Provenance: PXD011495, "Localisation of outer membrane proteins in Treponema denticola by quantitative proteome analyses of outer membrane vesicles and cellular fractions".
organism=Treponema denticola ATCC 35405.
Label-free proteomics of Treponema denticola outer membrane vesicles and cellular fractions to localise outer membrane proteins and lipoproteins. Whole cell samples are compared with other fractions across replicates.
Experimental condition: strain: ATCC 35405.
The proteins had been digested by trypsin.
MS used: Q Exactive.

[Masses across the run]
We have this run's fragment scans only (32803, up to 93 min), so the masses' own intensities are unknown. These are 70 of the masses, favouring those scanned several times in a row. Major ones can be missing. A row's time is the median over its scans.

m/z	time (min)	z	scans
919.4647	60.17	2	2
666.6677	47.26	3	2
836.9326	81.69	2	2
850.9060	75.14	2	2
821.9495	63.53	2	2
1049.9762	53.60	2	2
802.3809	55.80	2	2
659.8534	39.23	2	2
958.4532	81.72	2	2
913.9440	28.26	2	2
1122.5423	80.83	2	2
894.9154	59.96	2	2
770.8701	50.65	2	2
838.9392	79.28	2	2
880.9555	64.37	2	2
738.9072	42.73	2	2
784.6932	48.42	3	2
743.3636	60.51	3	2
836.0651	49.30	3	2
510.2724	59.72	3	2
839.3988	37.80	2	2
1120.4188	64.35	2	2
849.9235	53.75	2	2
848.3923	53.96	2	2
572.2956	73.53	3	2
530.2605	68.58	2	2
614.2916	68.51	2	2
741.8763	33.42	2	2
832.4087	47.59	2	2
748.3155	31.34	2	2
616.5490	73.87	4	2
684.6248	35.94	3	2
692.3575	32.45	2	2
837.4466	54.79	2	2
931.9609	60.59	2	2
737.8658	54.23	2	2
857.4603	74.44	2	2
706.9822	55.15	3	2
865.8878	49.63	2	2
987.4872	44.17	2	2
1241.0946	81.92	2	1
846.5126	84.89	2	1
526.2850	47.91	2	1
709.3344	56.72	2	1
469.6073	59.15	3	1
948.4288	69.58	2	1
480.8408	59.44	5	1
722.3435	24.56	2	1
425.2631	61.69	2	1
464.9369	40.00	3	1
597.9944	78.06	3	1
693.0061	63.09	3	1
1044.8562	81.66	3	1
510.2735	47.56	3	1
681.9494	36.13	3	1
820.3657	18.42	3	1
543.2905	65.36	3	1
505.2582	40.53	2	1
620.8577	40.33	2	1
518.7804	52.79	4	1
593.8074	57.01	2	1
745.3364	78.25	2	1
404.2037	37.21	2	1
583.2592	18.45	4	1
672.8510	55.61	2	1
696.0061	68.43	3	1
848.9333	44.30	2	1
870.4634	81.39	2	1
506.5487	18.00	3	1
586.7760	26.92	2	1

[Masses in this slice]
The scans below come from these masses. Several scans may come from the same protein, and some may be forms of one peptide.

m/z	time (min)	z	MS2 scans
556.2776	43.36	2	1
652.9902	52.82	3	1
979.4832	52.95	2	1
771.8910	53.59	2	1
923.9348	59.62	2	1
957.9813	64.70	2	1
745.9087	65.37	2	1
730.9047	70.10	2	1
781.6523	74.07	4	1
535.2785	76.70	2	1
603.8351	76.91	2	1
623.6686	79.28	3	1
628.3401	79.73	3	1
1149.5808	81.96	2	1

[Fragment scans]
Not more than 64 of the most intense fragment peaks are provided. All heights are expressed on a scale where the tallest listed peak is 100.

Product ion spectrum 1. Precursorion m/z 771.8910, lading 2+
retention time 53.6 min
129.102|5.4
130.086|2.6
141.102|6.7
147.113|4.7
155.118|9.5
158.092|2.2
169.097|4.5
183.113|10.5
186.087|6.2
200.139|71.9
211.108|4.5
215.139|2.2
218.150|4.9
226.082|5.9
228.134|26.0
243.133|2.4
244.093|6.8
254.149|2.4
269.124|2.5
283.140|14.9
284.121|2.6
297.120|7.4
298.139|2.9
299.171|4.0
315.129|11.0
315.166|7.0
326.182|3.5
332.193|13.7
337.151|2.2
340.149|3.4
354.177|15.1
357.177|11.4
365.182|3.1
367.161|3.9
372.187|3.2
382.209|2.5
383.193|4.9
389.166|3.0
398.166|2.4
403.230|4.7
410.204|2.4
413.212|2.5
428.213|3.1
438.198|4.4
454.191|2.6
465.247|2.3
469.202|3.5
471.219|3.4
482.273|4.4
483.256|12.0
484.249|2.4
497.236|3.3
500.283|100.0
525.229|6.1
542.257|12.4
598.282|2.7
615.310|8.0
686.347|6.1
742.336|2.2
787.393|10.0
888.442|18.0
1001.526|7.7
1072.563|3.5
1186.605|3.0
Likeliest peptide: NIENALTTADPANAK, 99%
Protein: ABC transporter, substrate-binding protein, putative (TDE_2226, Q73KJ2)
Fragment matches: 147.113 y1; 218.150 y2; 332.193 y3; 403.230 y4; 500.283 y5; 615.310 y6; 686.347 y7; 787.393 y8; 888.442 y9; 1001.526 y10; 1072.563 y11; 1186.605 y12; 228.134 b2; 357.177 b3; 471.219 b4; 542.257 b5; 129.102 y1-18; 130.086 y1-17; 315.166 y3-17; 483.256 y5-17; 598.282 y6-17; 211.108 b2-17; 340.149 b3-17; 454.191 b4-17; 525.229 b5-17; 200.139 a2; 141.102 int PA-28; 158.092 int NA-28; 169.097 int PA; 186.087 int NA; 215.139 int LT; 226.082 int EN-18; 243.133 int IE; 244.093 int EN; 283.140 int PAN; 297.120 int ENA-18; 299.171 int NAL; 315.129 int ENA; 354.177 int PANA; 389.166 int TTAD; 398.166 int DPAN; 428.213 int IENA

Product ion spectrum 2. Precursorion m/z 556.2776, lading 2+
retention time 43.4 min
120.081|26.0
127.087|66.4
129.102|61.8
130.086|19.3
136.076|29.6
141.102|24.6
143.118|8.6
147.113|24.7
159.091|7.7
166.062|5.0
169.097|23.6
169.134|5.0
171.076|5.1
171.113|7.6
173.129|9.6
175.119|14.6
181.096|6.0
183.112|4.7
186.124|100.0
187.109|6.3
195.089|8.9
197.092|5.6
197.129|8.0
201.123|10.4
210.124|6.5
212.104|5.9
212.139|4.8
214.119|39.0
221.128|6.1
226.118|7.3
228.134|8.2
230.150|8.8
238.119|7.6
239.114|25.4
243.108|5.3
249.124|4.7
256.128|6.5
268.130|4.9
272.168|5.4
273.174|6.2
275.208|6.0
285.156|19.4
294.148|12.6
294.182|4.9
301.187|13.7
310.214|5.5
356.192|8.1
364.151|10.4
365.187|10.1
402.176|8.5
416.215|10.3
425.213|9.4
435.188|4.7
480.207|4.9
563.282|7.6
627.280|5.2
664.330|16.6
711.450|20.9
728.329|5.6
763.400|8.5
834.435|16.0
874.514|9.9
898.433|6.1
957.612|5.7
Likeliest peptide: NVAVTFDAM[Oxidation]K, 99%
Protein: ABC transporter, substrate-binding protein, putative (TDE_2226, Q73KJ2)
Fragment matches: 147.113 y1; 294.148 y2; 365.187 y3; 480.207 y4; 627.280 y5; 728.329 y6; 898.433 y8; 214.119 b2; 285.156 b3; 129.102 y1-18; 130.086 y1-17; 230.150 y2-64; 301.187 y3-64; 416.215 y4-64; 563.282 y5-64; 664.330 y6-64; 763.400 y7-64; 834.435 y8-64; 197.092 b2-17; 268.130 b3-17; 186.124 a2; 364.151 int TFD; 435.188 int TFDA; 120.081 imm. F

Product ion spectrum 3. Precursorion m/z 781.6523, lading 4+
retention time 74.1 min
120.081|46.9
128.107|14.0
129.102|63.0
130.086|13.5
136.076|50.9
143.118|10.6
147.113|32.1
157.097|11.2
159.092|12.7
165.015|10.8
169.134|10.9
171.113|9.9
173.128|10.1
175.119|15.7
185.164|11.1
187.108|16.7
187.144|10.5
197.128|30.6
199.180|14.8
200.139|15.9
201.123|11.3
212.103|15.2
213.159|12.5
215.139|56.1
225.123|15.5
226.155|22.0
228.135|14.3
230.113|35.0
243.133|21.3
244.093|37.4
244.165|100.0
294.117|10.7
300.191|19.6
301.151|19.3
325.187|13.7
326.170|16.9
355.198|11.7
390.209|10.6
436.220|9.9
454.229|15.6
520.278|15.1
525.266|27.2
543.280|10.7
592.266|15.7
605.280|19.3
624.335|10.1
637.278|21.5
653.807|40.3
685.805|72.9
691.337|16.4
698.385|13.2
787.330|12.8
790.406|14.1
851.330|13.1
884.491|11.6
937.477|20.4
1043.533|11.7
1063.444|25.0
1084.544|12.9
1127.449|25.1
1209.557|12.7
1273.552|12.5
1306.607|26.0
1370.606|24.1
Likeliest peptide: ELTQAVAGDKVNISVIIPPGM[Oxidation]EAHDFEPK as its M+2 isotope, 75% or ELTQAVAGDKVN[Deamidated]ISVIIPPGM[Oxidation]EAHDFEPK as its M+1 isotope, 10% or ELTQAVAGDKVNISVIIPP[Oxidation]GMEAHDFEPK as its M+2 isotope, 5%
Protein: ABC transporter, substrate-binding protein, putative (TDE_2226, Q73KJ2)
Fragment matches for the leading candidate: 147.113 y1; 244.165 y2; 187.108 y3^2; 520.278 y4; 1273.552 y11; 637.278 y11^2; 1370.606 y12; 685.805 y12^2; 243.133 b2; 543.280 b5; 129.102 y1-18; 130.086 y1-17; 226.155 y2-18; 355.198 y3-18; 1209.557 y11-64; 605.280 y11-64^2; 1306.607 y12-64; 653.807 y12-64^2; 225.123 b2-18; 326.170 b3-18; 454.229 b4-18; 525.266 b5-18; 624.335 b6-18; 215.139 a2; 228.135 int VAG; 244.093 int AGD; 300.191 int ISV; 301.151 int TQA; 120.081 imm. F

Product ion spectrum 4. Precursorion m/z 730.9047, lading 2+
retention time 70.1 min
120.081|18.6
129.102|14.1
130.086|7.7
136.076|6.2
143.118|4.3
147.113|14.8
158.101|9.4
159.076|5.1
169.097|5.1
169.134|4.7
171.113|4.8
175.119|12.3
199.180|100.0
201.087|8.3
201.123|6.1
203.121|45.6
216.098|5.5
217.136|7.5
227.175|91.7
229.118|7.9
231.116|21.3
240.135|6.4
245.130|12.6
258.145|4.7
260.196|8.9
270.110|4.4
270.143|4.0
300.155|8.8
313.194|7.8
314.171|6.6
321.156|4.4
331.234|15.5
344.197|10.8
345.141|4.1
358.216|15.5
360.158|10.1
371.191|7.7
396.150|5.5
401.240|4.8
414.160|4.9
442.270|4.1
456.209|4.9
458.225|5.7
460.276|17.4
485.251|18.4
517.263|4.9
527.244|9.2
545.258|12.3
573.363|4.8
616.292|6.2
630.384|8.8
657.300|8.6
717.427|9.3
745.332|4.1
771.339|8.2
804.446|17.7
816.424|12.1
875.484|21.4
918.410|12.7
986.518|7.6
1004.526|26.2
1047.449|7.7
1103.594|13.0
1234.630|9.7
Likeliest peptide: LIMVEASSGIEAIK, 99%
Protein: ABC transporter, substrate-binding protein, putative (TDE_2226, Q73KJ2)
Fragment matches: 147.113 y1; 260.196 y2; 331.234 y3; 460.276 y4; 573.363 y5; 630.384 y6; 804.446 y8; 875.484 y9; 1004.526 y10; 1103.594 y11; 1234.630 y12; 227.175 b2; 358.216 b3; 129.102 y1-18; 130.086 y1-17; 442.270 y4-18; 986.518 y10-18; 199.180 a2; 143.118 int GI-28; 159.076 int AS; 171.113 int GI; 201.087 int EA; 201.123 int VE-28; 203.121 int MV-28; 217.136 int IM-28; 229.118 int VE; 231.116 int MV; 240.135 int SGI-18; 245.130 int IM; 258.145 int SGI; 300.155 int VEA; 314.171 int IEA; 344.197 int IMV; 360.158 int MVE; 371.191 int GIEA
Further peaks fit a co-eluting peptide: TNEKPFVVASAEFNGDFYR, charge 3, m/z 731.02; its peaks: 175.119 y1; 216.098 b2; 345.141 b3; 485.251 y3; 657.300 y5; 771.339 y6; 816.424 b7; 918.410 y7; 1047.449 y8

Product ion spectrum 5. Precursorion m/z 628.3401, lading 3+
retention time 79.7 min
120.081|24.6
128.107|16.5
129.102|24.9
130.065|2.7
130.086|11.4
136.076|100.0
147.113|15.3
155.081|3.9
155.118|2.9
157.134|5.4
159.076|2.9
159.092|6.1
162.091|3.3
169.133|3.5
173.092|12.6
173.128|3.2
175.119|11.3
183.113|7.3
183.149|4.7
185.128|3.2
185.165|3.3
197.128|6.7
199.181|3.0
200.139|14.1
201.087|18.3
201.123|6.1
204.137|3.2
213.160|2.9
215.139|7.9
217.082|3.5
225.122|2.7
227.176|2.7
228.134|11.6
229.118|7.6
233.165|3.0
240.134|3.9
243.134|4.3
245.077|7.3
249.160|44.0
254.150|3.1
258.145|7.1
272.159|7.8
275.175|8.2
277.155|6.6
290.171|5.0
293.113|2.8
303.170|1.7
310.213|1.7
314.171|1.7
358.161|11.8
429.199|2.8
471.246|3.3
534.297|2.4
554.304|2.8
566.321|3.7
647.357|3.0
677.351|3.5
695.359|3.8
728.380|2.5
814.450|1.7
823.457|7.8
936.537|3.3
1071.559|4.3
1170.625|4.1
Likeliest peptide: YIAELDELLKEYIE[Methyl]K, 90%
Protein: ABC transporter, substrate-binding protein, putative (TDE_2226, Q73KJ2)
Fragment matches: 147.113 y1; 290.171 y2; 566.321 y4; 695.359 y5; 823.457 y6; 936.537 y7; 647.357 y10^2; 277.155 b2; 129.102 y1-18; 130.086 y1-17; 272.159 y2-18; 677.351 y5-18; 249.160 a2; 157.134 int IA-28; 173.092 int AE-28; 185.128 int IA; 199.181 int LL-28; 201.087 int AE; 201.123 int LD-28; 215.139 int EL-28; 217.082 int DE-28; 225.122 int EL-18; 227.176 int LL; 229.118 int LD; 240.134 int KE-18; 243.134 int EL; 245.077 int DE; 258.145 int KE; 293.113 int EY; 314.171 int IAE; 358.161 int ELD; 429.199 int AELD; 471.246 int LDEL; 136.076 imm. Y

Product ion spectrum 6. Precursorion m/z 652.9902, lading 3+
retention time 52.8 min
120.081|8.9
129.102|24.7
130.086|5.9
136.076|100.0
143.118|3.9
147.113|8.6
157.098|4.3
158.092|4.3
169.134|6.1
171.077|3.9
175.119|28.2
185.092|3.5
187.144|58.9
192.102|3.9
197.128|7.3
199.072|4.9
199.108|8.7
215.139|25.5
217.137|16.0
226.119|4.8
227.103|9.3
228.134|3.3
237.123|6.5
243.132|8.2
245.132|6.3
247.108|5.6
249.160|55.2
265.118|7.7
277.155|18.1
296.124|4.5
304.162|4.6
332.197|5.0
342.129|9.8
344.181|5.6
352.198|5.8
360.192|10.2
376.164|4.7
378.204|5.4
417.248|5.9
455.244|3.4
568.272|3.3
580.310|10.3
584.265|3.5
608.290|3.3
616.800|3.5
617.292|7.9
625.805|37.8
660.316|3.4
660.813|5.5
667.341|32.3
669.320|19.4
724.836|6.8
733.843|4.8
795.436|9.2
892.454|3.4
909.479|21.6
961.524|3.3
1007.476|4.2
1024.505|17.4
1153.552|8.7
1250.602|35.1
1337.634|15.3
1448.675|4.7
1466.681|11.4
Likeliest peptide: IYTIESPEDNKSYLER, 99%
Protein: ABC transporter, substrate-binding protein, putative (TDE_2226, Q73KJ2)
Fragment matches: 175.119 y1; 304.162 y2; 417.248 y3; 580.310 y4; 667.341 y5; 795.436 y6; 909.479 y7; 455.244 y7^2; 1024.505 y8; 1153.552 y9; 1250.602 y10; 625.805 y10^2; 1337.634 y11; 669.320 y11^2; 1466.681 y12; 733.843 y12^2; 277.155 b2; 378.204 b3; 158.092 y1-17; 892.454 y7-17; 1007.476 y8-17; 568.272 y9-18^2; 616.800 y10-18^2; 617.292 y10-17^2; 660.316 y11-18^2; 660.813 y11-17^2; 1448.675 y12-18; 724.836 y12-18^2; 360.192 b3-18; 249.160 a2; 157.098 int SP-28; 185.092 int SP; 187.144 int TI-28; 197.128 int TI-18; 199.108 int PE-28; 215.139 int TI; 227.103 int PE; 237.123 int YT-28; 243.132 int IE; 247.108 int YT-18; 265.118 int YT; 342.129 int PED; 344.181 int TIE; 584.265 int PEDNK; 136.076 imm. Y

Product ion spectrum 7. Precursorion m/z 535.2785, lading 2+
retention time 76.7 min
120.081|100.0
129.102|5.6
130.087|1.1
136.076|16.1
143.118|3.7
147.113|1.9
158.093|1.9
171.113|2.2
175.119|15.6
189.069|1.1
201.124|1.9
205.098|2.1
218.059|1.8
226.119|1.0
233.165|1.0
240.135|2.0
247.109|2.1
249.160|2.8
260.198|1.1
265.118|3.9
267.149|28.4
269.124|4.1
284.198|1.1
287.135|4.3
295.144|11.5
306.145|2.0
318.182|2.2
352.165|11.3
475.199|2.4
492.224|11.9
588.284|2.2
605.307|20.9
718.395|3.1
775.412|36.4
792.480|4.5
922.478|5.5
Likeliest peptide: FFGILGMER, 99%
Protein: Lipoprotein signal peptidase (lspA, Q73JG0)
Fragment matches: 175.119 y1; 492.224 y4; 605.307 y5; 718.395 y6; 775.412 y7; 922.478 y8; 295.144 b2; 352.165 b3; 158.093 y1-17; 287.135 y2-17; 475.199 y4-17; 588.284 y5-17; 267.149 a2; 143.118 int GI-28; 171.113 int GI; 189.069 int GM; 205.098 int FG; 284.198 int GIL; 318.182 int FGI; 120.081 imm. F

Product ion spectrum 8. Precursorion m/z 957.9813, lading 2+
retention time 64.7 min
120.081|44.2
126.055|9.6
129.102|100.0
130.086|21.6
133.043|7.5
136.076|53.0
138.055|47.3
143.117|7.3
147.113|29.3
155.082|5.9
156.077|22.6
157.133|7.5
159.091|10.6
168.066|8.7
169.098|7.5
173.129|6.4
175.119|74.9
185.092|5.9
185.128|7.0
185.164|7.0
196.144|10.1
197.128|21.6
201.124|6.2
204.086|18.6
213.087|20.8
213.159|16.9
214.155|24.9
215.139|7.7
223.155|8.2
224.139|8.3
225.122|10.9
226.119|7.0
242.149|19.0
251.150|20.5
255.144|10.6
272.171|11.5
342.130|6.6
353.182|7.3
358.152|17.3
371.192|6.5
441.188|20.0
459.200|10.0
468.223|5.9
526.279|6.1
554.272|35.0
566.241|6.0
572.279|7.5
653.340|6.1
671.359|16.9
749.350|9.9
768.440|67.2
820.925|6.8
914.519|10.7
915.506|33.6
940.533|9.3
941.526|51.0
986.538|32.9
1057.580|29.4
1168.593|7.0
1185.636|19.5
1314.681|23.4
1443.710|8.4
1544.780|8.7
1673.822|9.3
Likeliest peptide: no peptide assigned

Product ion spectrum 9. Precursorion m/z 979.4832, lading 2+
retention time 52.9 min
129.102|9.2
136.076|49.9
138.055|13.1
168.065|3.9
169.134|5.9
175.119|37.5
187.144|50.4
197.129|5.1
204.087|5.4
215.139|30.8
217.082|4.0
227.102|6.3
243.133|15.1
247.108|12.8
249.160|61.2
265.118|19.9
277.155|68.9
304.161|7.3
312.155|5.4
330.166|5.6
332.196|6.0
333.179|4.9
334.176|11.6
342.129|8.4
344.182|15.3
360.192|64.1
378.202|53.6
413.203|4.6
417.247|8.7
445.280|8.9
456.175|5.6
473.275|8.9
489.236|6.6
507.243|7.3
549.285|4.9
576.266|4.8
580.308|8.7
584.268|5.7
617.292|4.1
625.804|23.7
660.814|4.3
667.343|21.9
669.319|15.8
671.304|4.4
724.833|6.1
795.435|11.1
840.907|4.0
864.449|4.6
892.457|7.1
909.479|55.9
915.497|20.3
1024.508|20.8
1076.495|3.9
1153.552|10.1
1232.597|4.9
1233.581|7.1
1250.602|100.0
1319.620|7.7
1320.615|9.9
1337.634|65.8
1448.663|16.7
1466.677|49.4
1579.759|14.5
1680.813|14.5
Likeliest peptide: IYTIESPEDNKSYLER as its M+1 isotope, 99%
Protein: ABC transporter, substrate-binding protein, putative (TDE_2226, Q73KJ2)
Fragment matches: 175.119 y1; 304.161 y2; 417.247 y3; 580.308 y4; 667.343 y5; 795.435 y6; 909.479 y7; 1024.508 y8; 1153.552 y9; 1250.602 y10; 625.804 y10^2; 1337.634 y11; 669.319 y11^2; 1466.677 y12; 1579.759 y13; 1680.813 y14; 840.907 y14^2; 277.155 b2; 378.202 b3; 892.457 y7-17; 1232.597 y10-18; 1233.581 y10-17; 617.292 y10-17^2; 1319.620 y11-18; 1320.615 y11-17; 660.814 y11-17^2; 1448.663 y12-18; 724.833 y12-18^2; 360.192 b3-18; 473.275 b4-18; 249.160 a2; 187.144 int TI-28; 197.129 int TI-18; 215.139 int TI; 217.082 int ES; 227.102 int PE; 243.133 int IE; 247.108 int YT-18; 265.118 int YT; 312.155 int IES-18; 330.166 int IES; 342.129 int PED; 344.182 int TIE; 456.175 int PEDN; 507.243 int YTIE; 584.268 int PEDNK; 671.304 int PEDNKS; 136.076 imm. Y

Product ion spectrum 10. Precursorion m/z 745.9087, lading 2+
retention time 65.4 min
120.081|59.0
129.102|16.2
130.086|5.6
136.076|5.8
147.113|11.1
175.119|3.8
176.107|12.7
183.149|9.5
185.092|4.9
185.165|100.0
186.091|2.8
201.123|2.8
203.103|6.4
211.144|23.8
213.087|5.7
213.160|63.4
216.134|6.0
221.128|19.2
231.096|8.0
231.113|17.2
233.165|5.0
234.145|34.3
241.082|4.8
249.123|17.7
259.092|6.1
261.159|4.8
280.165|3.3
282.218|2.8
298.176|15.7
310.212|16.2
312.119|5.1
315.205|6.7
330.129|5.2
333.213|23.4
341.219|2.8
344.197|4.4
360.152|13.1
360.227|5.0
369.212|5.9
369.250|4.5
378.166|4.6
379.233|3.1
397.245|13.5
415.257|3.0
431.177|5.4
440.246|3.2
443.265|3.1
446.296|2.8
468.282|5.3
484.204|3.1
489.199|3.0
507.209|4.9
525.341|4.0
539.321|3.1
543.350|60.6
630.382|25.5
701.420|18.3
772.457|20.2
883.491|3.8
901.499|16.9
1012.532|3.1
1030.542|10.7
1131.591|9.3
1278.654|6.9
Likeliest peptide: VIFTEEAASPLVSK, 99%
Protein: ABC transporter, substrate-binding protein, putative (TDE_2226, Q73KJ2)
Fragment matches: 147.113 y1; 234.145 y2; 333.213 y3; 446.296 y4; 543.350 y5; 630.382 y6; 701.420 y7; 772.457 y8; 901.499 y9; 1030.542 y10; 1131.591 y11; 1278.654 y12; 213.160 b2; 360.227 b3; 129.102 y1-18; 130.086 y1-17; 216.134 y2-18; 315.205 y3-18; 525.341 y5-18; 883.491 y9-18; 1012.532 y10-18; 443.265 b4-18; 185.165 a2; 183.149 int PL-28; 185.092 int SP; 203.103 int TE-28; 211.144 int PL; 213.087 int TE-18; 221.128 int FT-28; 231.096 int TE; 231.113 int FT-18; 233.165 int IF-28; 241.082 int EE-18; 249.123 int FT; 259.092 int EE; 261.159 int IF; 280.165 int SPL-18; 298.176 int SPL; 310.212 int PLV; 312.119 int EEA-18; 330.129 int EEA; 360.152 int FTE-18; 369.212 int ASPL; 378.166 int FTE; 397.245 int SPLV; 431.177 int TEEA; 507.209 int FTEE; 120.081 imm. F

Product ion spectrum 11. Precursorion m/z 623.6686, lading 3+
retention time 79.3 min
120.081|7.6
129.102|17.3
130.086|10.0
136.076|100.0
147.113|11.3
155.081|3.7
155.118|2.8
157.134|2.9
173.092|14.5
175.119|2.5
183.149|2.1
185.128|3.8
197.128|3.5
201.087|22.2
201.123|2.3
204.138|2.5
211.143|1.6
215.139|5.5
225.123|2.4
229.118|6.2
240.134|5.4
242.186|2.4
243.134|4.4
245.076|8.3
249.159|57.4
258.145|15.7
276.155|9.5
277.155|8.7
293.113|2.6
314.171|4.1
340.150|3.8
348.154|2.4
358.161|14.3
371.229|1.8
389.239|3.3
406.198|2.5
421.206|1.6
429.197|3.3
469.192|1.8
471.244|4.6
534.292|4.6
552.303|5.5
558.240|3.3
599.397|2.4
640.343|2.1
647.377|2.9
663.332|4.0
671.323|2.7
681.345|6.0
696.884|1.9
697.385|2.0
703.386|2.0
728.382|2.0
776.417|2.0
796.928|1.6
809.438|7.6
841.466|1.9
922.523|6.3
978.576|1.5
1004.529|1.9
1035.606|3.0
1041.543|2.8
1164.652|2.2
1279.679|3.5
Relative to scan 5, this peptide measures about 14.01 Da lighter. Shared peaks include that scan's b2 and y1. Moved by the same mass: that scan's y2 to 276.155, y4 to 552.303, y5 to 681.345, y6 to 809.438, y7 to 922.523.
Likeliest peptide: YIAELDELLKEYIEK, 99%
Protein: ABC transporter, substrate-binding protein, putative (TDE_2226, Q73KJ2)
Fragment matches: 147.113 y1; 276.155 y2; 389.239 y3; 552.303 y4; 681.345 y5; 809.438 y6; 922.523 y7; 1035.606 y8; 1164.652 y9; 1279.679 y10; 640.343 y10^2; 696.884 y11^2; 796.928 y13^2; 277.155 b2; 129.102 y1-18; 130.086 y1-17; 258.145 y2-18; 371.229 y3-18; 534.292 y4-18; 663.332 y5-18; 249.159 a2; 157.134 int IA-28; 173.092 int AE-28; 185.128 int IA; 201.087 int AE; 201.123 int LD-28; 215.139 int EL-28; 225.123 int EL-18; 229.118 int LD; 242.186 int LK; 243.134 int EL; 245.076 int DE; 293.113 int EY; 314.171 int IAE; 340.150 int ELD-18; 358.161 int ELD; 406.198 int EYI; 421.206 int KEY; 429.197 int AELD; 471.244 int LDEL; 136.076 imm. Y; 697.385 y11^2+i

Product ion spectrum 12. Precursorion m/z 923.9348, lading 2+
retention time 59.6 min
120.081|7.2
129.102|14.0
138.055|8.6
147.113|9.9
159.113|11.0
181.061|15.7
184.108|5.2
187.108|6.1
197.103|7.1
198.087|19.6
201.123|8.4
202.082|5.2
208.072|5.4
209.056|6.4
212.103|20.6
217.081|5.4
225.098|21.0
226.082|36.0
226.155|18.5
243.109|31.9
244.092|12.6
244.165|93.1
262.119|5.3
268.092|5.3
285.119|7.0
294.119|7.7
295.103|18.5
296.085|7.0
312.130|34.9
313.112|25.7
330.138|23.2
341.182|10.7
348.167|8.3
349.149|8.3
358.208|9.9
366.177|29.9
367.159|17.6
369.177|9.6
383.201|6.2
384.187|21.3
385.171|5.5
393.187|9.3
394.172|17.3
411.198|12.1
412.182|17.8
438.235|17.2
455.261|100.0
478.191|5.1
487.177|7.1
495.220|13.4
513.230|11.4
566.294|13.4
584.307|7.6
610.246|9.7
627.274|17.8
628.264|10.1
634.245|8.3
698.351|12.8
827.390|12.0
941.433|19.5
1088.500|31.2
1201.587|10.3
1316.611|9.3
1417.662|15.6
Likeliest peptide: QNSVTDIFNENEPNPK as its M+1 isotope, 99%
Protein: ABC transporter, substrate-binding protein, putative (TDE_2226, Q73KJ2)
Fragment matches: 147.113 y1; 244.165 y2; 358.208 y3; 455.261 y4; 584.307 y5; 698.351 y6; 827.390 y7; 941.433 y8; 1088.500 y9; 1201.587 y10; 1316.611 y11; 1417.662 y12; 243.109 b2; 330.138 b3; 129.102 y1-18; 226.155 y2-18; 341.182 y3-17; 438.235 y4-17; 566.294 y5-18; 225.098 b2-18; 226.082 b2-17; 312.130 b3-18; 313.112 b3-17; 411.198 b4-18; 412.182 b4-17; 513.230 b5-17; 627.274 b6-18; 628.264 b6-17; 159.113 int SV-28; 184.108 int PN-28; 187.108 int SV; 201.123 int VT; 202.082 int NS; 212.103 int PN; 217.081 int TD; 244.092 int NE; 262.119 int FN; 487.177 int NENE; 120.081 imm. F

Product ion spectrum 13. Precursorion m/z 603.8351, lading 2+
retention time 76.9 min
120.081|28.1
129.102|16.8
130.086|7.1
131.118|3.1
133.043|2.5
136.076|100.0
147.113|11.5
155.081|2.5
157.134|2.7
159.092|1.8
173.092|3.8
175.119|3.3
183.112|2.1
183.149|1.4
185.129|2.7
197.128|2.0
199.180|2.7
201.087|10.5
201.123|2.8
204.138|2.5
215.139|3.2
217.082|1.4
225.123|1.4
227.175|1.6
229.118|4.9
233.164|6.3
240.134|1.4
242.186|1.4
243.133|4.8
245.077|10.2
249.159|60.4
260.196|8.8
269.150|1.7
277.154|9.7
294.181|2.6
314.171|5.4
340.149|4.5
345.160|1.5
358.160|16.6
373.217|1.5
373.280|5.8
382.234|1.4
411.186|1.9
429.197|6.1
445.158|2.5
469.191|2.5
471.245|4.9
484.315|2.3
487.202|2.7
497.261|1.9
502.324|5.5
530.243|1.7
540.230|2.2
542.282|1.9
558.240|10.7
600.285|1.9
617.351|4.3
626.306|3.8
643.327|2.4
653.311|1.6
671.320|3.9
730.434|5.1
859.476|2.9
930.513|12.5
Against scan 11, this peptide measures about 662.33 Da lighter. The peaks in common include that scan's b2 and y1. Shifted by that mass: scan 11's y7 to 260.196 (y2 here), y8 to 373.280 (y3 here), y9 to 502.324 (y4 here), y10 to 617.351 (y5 here).
Likeliest peptide: YIAELDELLK, 99%
Protein: ABC transporter, substrate-binding protein, putative (TDE_2226, Q73KJ2)
Fragment matches: 147.113 y1; 260.196 y2; 373.280 y3; 502.324 y4; 617.351 y5; 730.434 y6; 859.476 y7; 930.513 y8; 277.154 b2; 129.102 y1-18; 130.086 y1-17; 242.186 y2-18; 484.315 y4-18; 249.159 a2; 157.134 int IA-28; 173.092 int AE-28; 185.129 int IA; 199.180 int LL-28; 201.087 int AE; 201.123 int LD-28; 215.139 int EL-28; 217.082 int DE-28; 225.123 int EL-18; 227.175 int LL; 229.118 int LD; 243.133 int EL; 245.077 int DE; 314.171 int IAE; 340.149 int ELD-18; 358.160 int ELD; 429.197 int AELD; 471.245 int LDEL; 487.202 int ELDE; 136.076 imm. Y

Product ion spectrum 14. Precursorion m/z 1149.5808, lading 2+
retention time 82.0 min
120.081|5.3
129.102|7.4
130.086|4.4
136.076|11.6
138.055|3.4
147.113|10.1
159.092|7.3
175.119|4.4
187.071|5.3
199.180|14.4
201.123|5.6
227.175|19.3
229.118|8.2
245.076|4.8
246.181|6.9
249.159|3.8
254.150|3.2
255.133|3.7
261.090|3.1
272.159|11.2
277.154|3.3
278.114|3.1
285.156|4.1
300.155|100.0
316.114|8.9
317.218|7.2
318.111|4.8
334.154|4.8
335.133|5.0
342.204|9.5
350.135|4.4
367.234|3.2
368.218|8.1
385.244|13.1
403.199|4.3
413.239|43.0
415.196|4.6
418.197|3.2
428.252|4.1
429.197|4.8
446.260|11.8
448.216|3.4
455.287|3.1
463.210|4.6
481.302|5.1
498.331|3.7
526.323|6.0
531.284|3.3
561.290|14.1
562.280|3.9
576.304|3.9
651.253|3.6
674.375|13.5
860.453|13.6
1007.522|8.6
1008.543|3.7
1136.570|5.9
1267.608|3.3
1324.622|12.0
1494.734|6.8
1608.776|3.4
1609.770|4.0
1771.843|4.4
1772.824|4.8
Likeliest peptide: ADILIYNGLGMEFWLDEAVK as its M+1 isotope, 95%
Protein: ABC transporter, substrate-binding protein, putative (TDE_2226, Q73KJ2)
Fragment matches: 147.113 y1; 246.181 y2; 317.218 y3; 446.260 y4; 561.290 y5; 674.375 y6; 1007.522 y8; 1136.570 y9; 1267.608 y10; 1324.622 y11; 1494.734 y13; 1608.776 y14; 1771.843 y15; 187.071 b2; 300.155 b3; 413.239 b4; 526.323 b5; 860.453 b8; 129.102 y1-18; 130.086 y1-17; 428.252 y4-18; 272.159 a3; 385.244 a4; 498.331 a5; 199.180 int IL-28; 201.123 int DI-28; 227.175 int IL; 229.118 int DI; 245.076 int DE; 249.159 int IY-28; 261.090 int ME; 277.154 int IY; 278.114 int YN; 285.156 int NGL; 316.114 int DEA; 318.111 int GME; 334.154 int FW; 335.133 int YNG; 342.204 int DIL; 415.196 int WLD; 429.197 int LDEA; 455.287 int DILI; 120.081 imm. F; 136.076 imm. Y; 159.092 imm. W; 1609.770 y14+i

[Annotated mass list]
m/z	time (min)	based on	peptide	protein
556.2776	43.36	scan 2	NVAVTFDAM[Oxidation]K	ABC transporter, substrate-binding protein, putative (Q73KJ2)
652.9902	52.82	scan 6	IYTIESPEDNKSYLER	ABC transporter, substrate-binding protein, putative (Q73KJ2)
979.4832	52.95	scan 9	IYTIESPEDNKSYLER as its M+1 isotope	ABC transporter, substrate-binding protein, putative (Q73KJ2)
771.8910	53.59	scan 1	NIENALTTADPANAK	ABC transporter, substrate-binding protein, putative (Q73KJ2)
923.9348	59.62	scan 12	QNSVTDIFNENEPNPK as its M+1 isotope	ABC transporter, substrate-binding protein, putative (Q73KJ2)
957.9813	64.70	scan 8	unlabelled	-
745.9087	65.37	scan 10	VIFTEEAASPLVSK	ABC transporter, substrate-binding protein, putative (Q73KJ2)
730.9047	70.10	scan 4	LIMVEASSGIEAIK	ABC transporter, substrate-binding protein, putative (Q73KJ2)
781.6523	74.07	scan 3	ELTQAVAGDKVNISVIIPPGM[Oxidation]EAHDFEPK as its M+2 isotope (modification uncertain)	ABC transporter, substrate-binding protein, putative (Q73KJ2)
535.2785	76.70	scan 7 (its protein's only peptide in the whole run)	FFGILGMER	lspA (rests on one peptide)
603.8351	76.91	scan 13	YIAELDELLK	ABC transporter, substrate-binding protein, putative (Q73KJ2)
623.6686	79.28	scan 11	YIAELDELLKEYIEK	ABC transporter, substrate-binding protein, putative (Q73KJ2)
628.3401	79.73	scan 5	YIAELDELLKEYIE[Methyl]K	ABC transporter, substrate-binding protein, putative (Q73KJ2)
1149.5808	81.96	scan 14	ADILIYNGLGMEFWLDEAVK as its M+1 isotope	ABC transporter, substrate-binding protein, putative (Q73KJ2)

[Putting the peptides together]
- Scans 1, 2, 3, 4, 5, 6, 9, 10, 11, 12, 13 and 14: 10 peptides of ABC transporter, substrate-binding protein, putative (TDE_2226, Q73KJ2). These scans cover residues 34-72, 82-101, 108-121, 174-188, 197-211, 238-253, 269-282 and 295-310 of its 323 residues.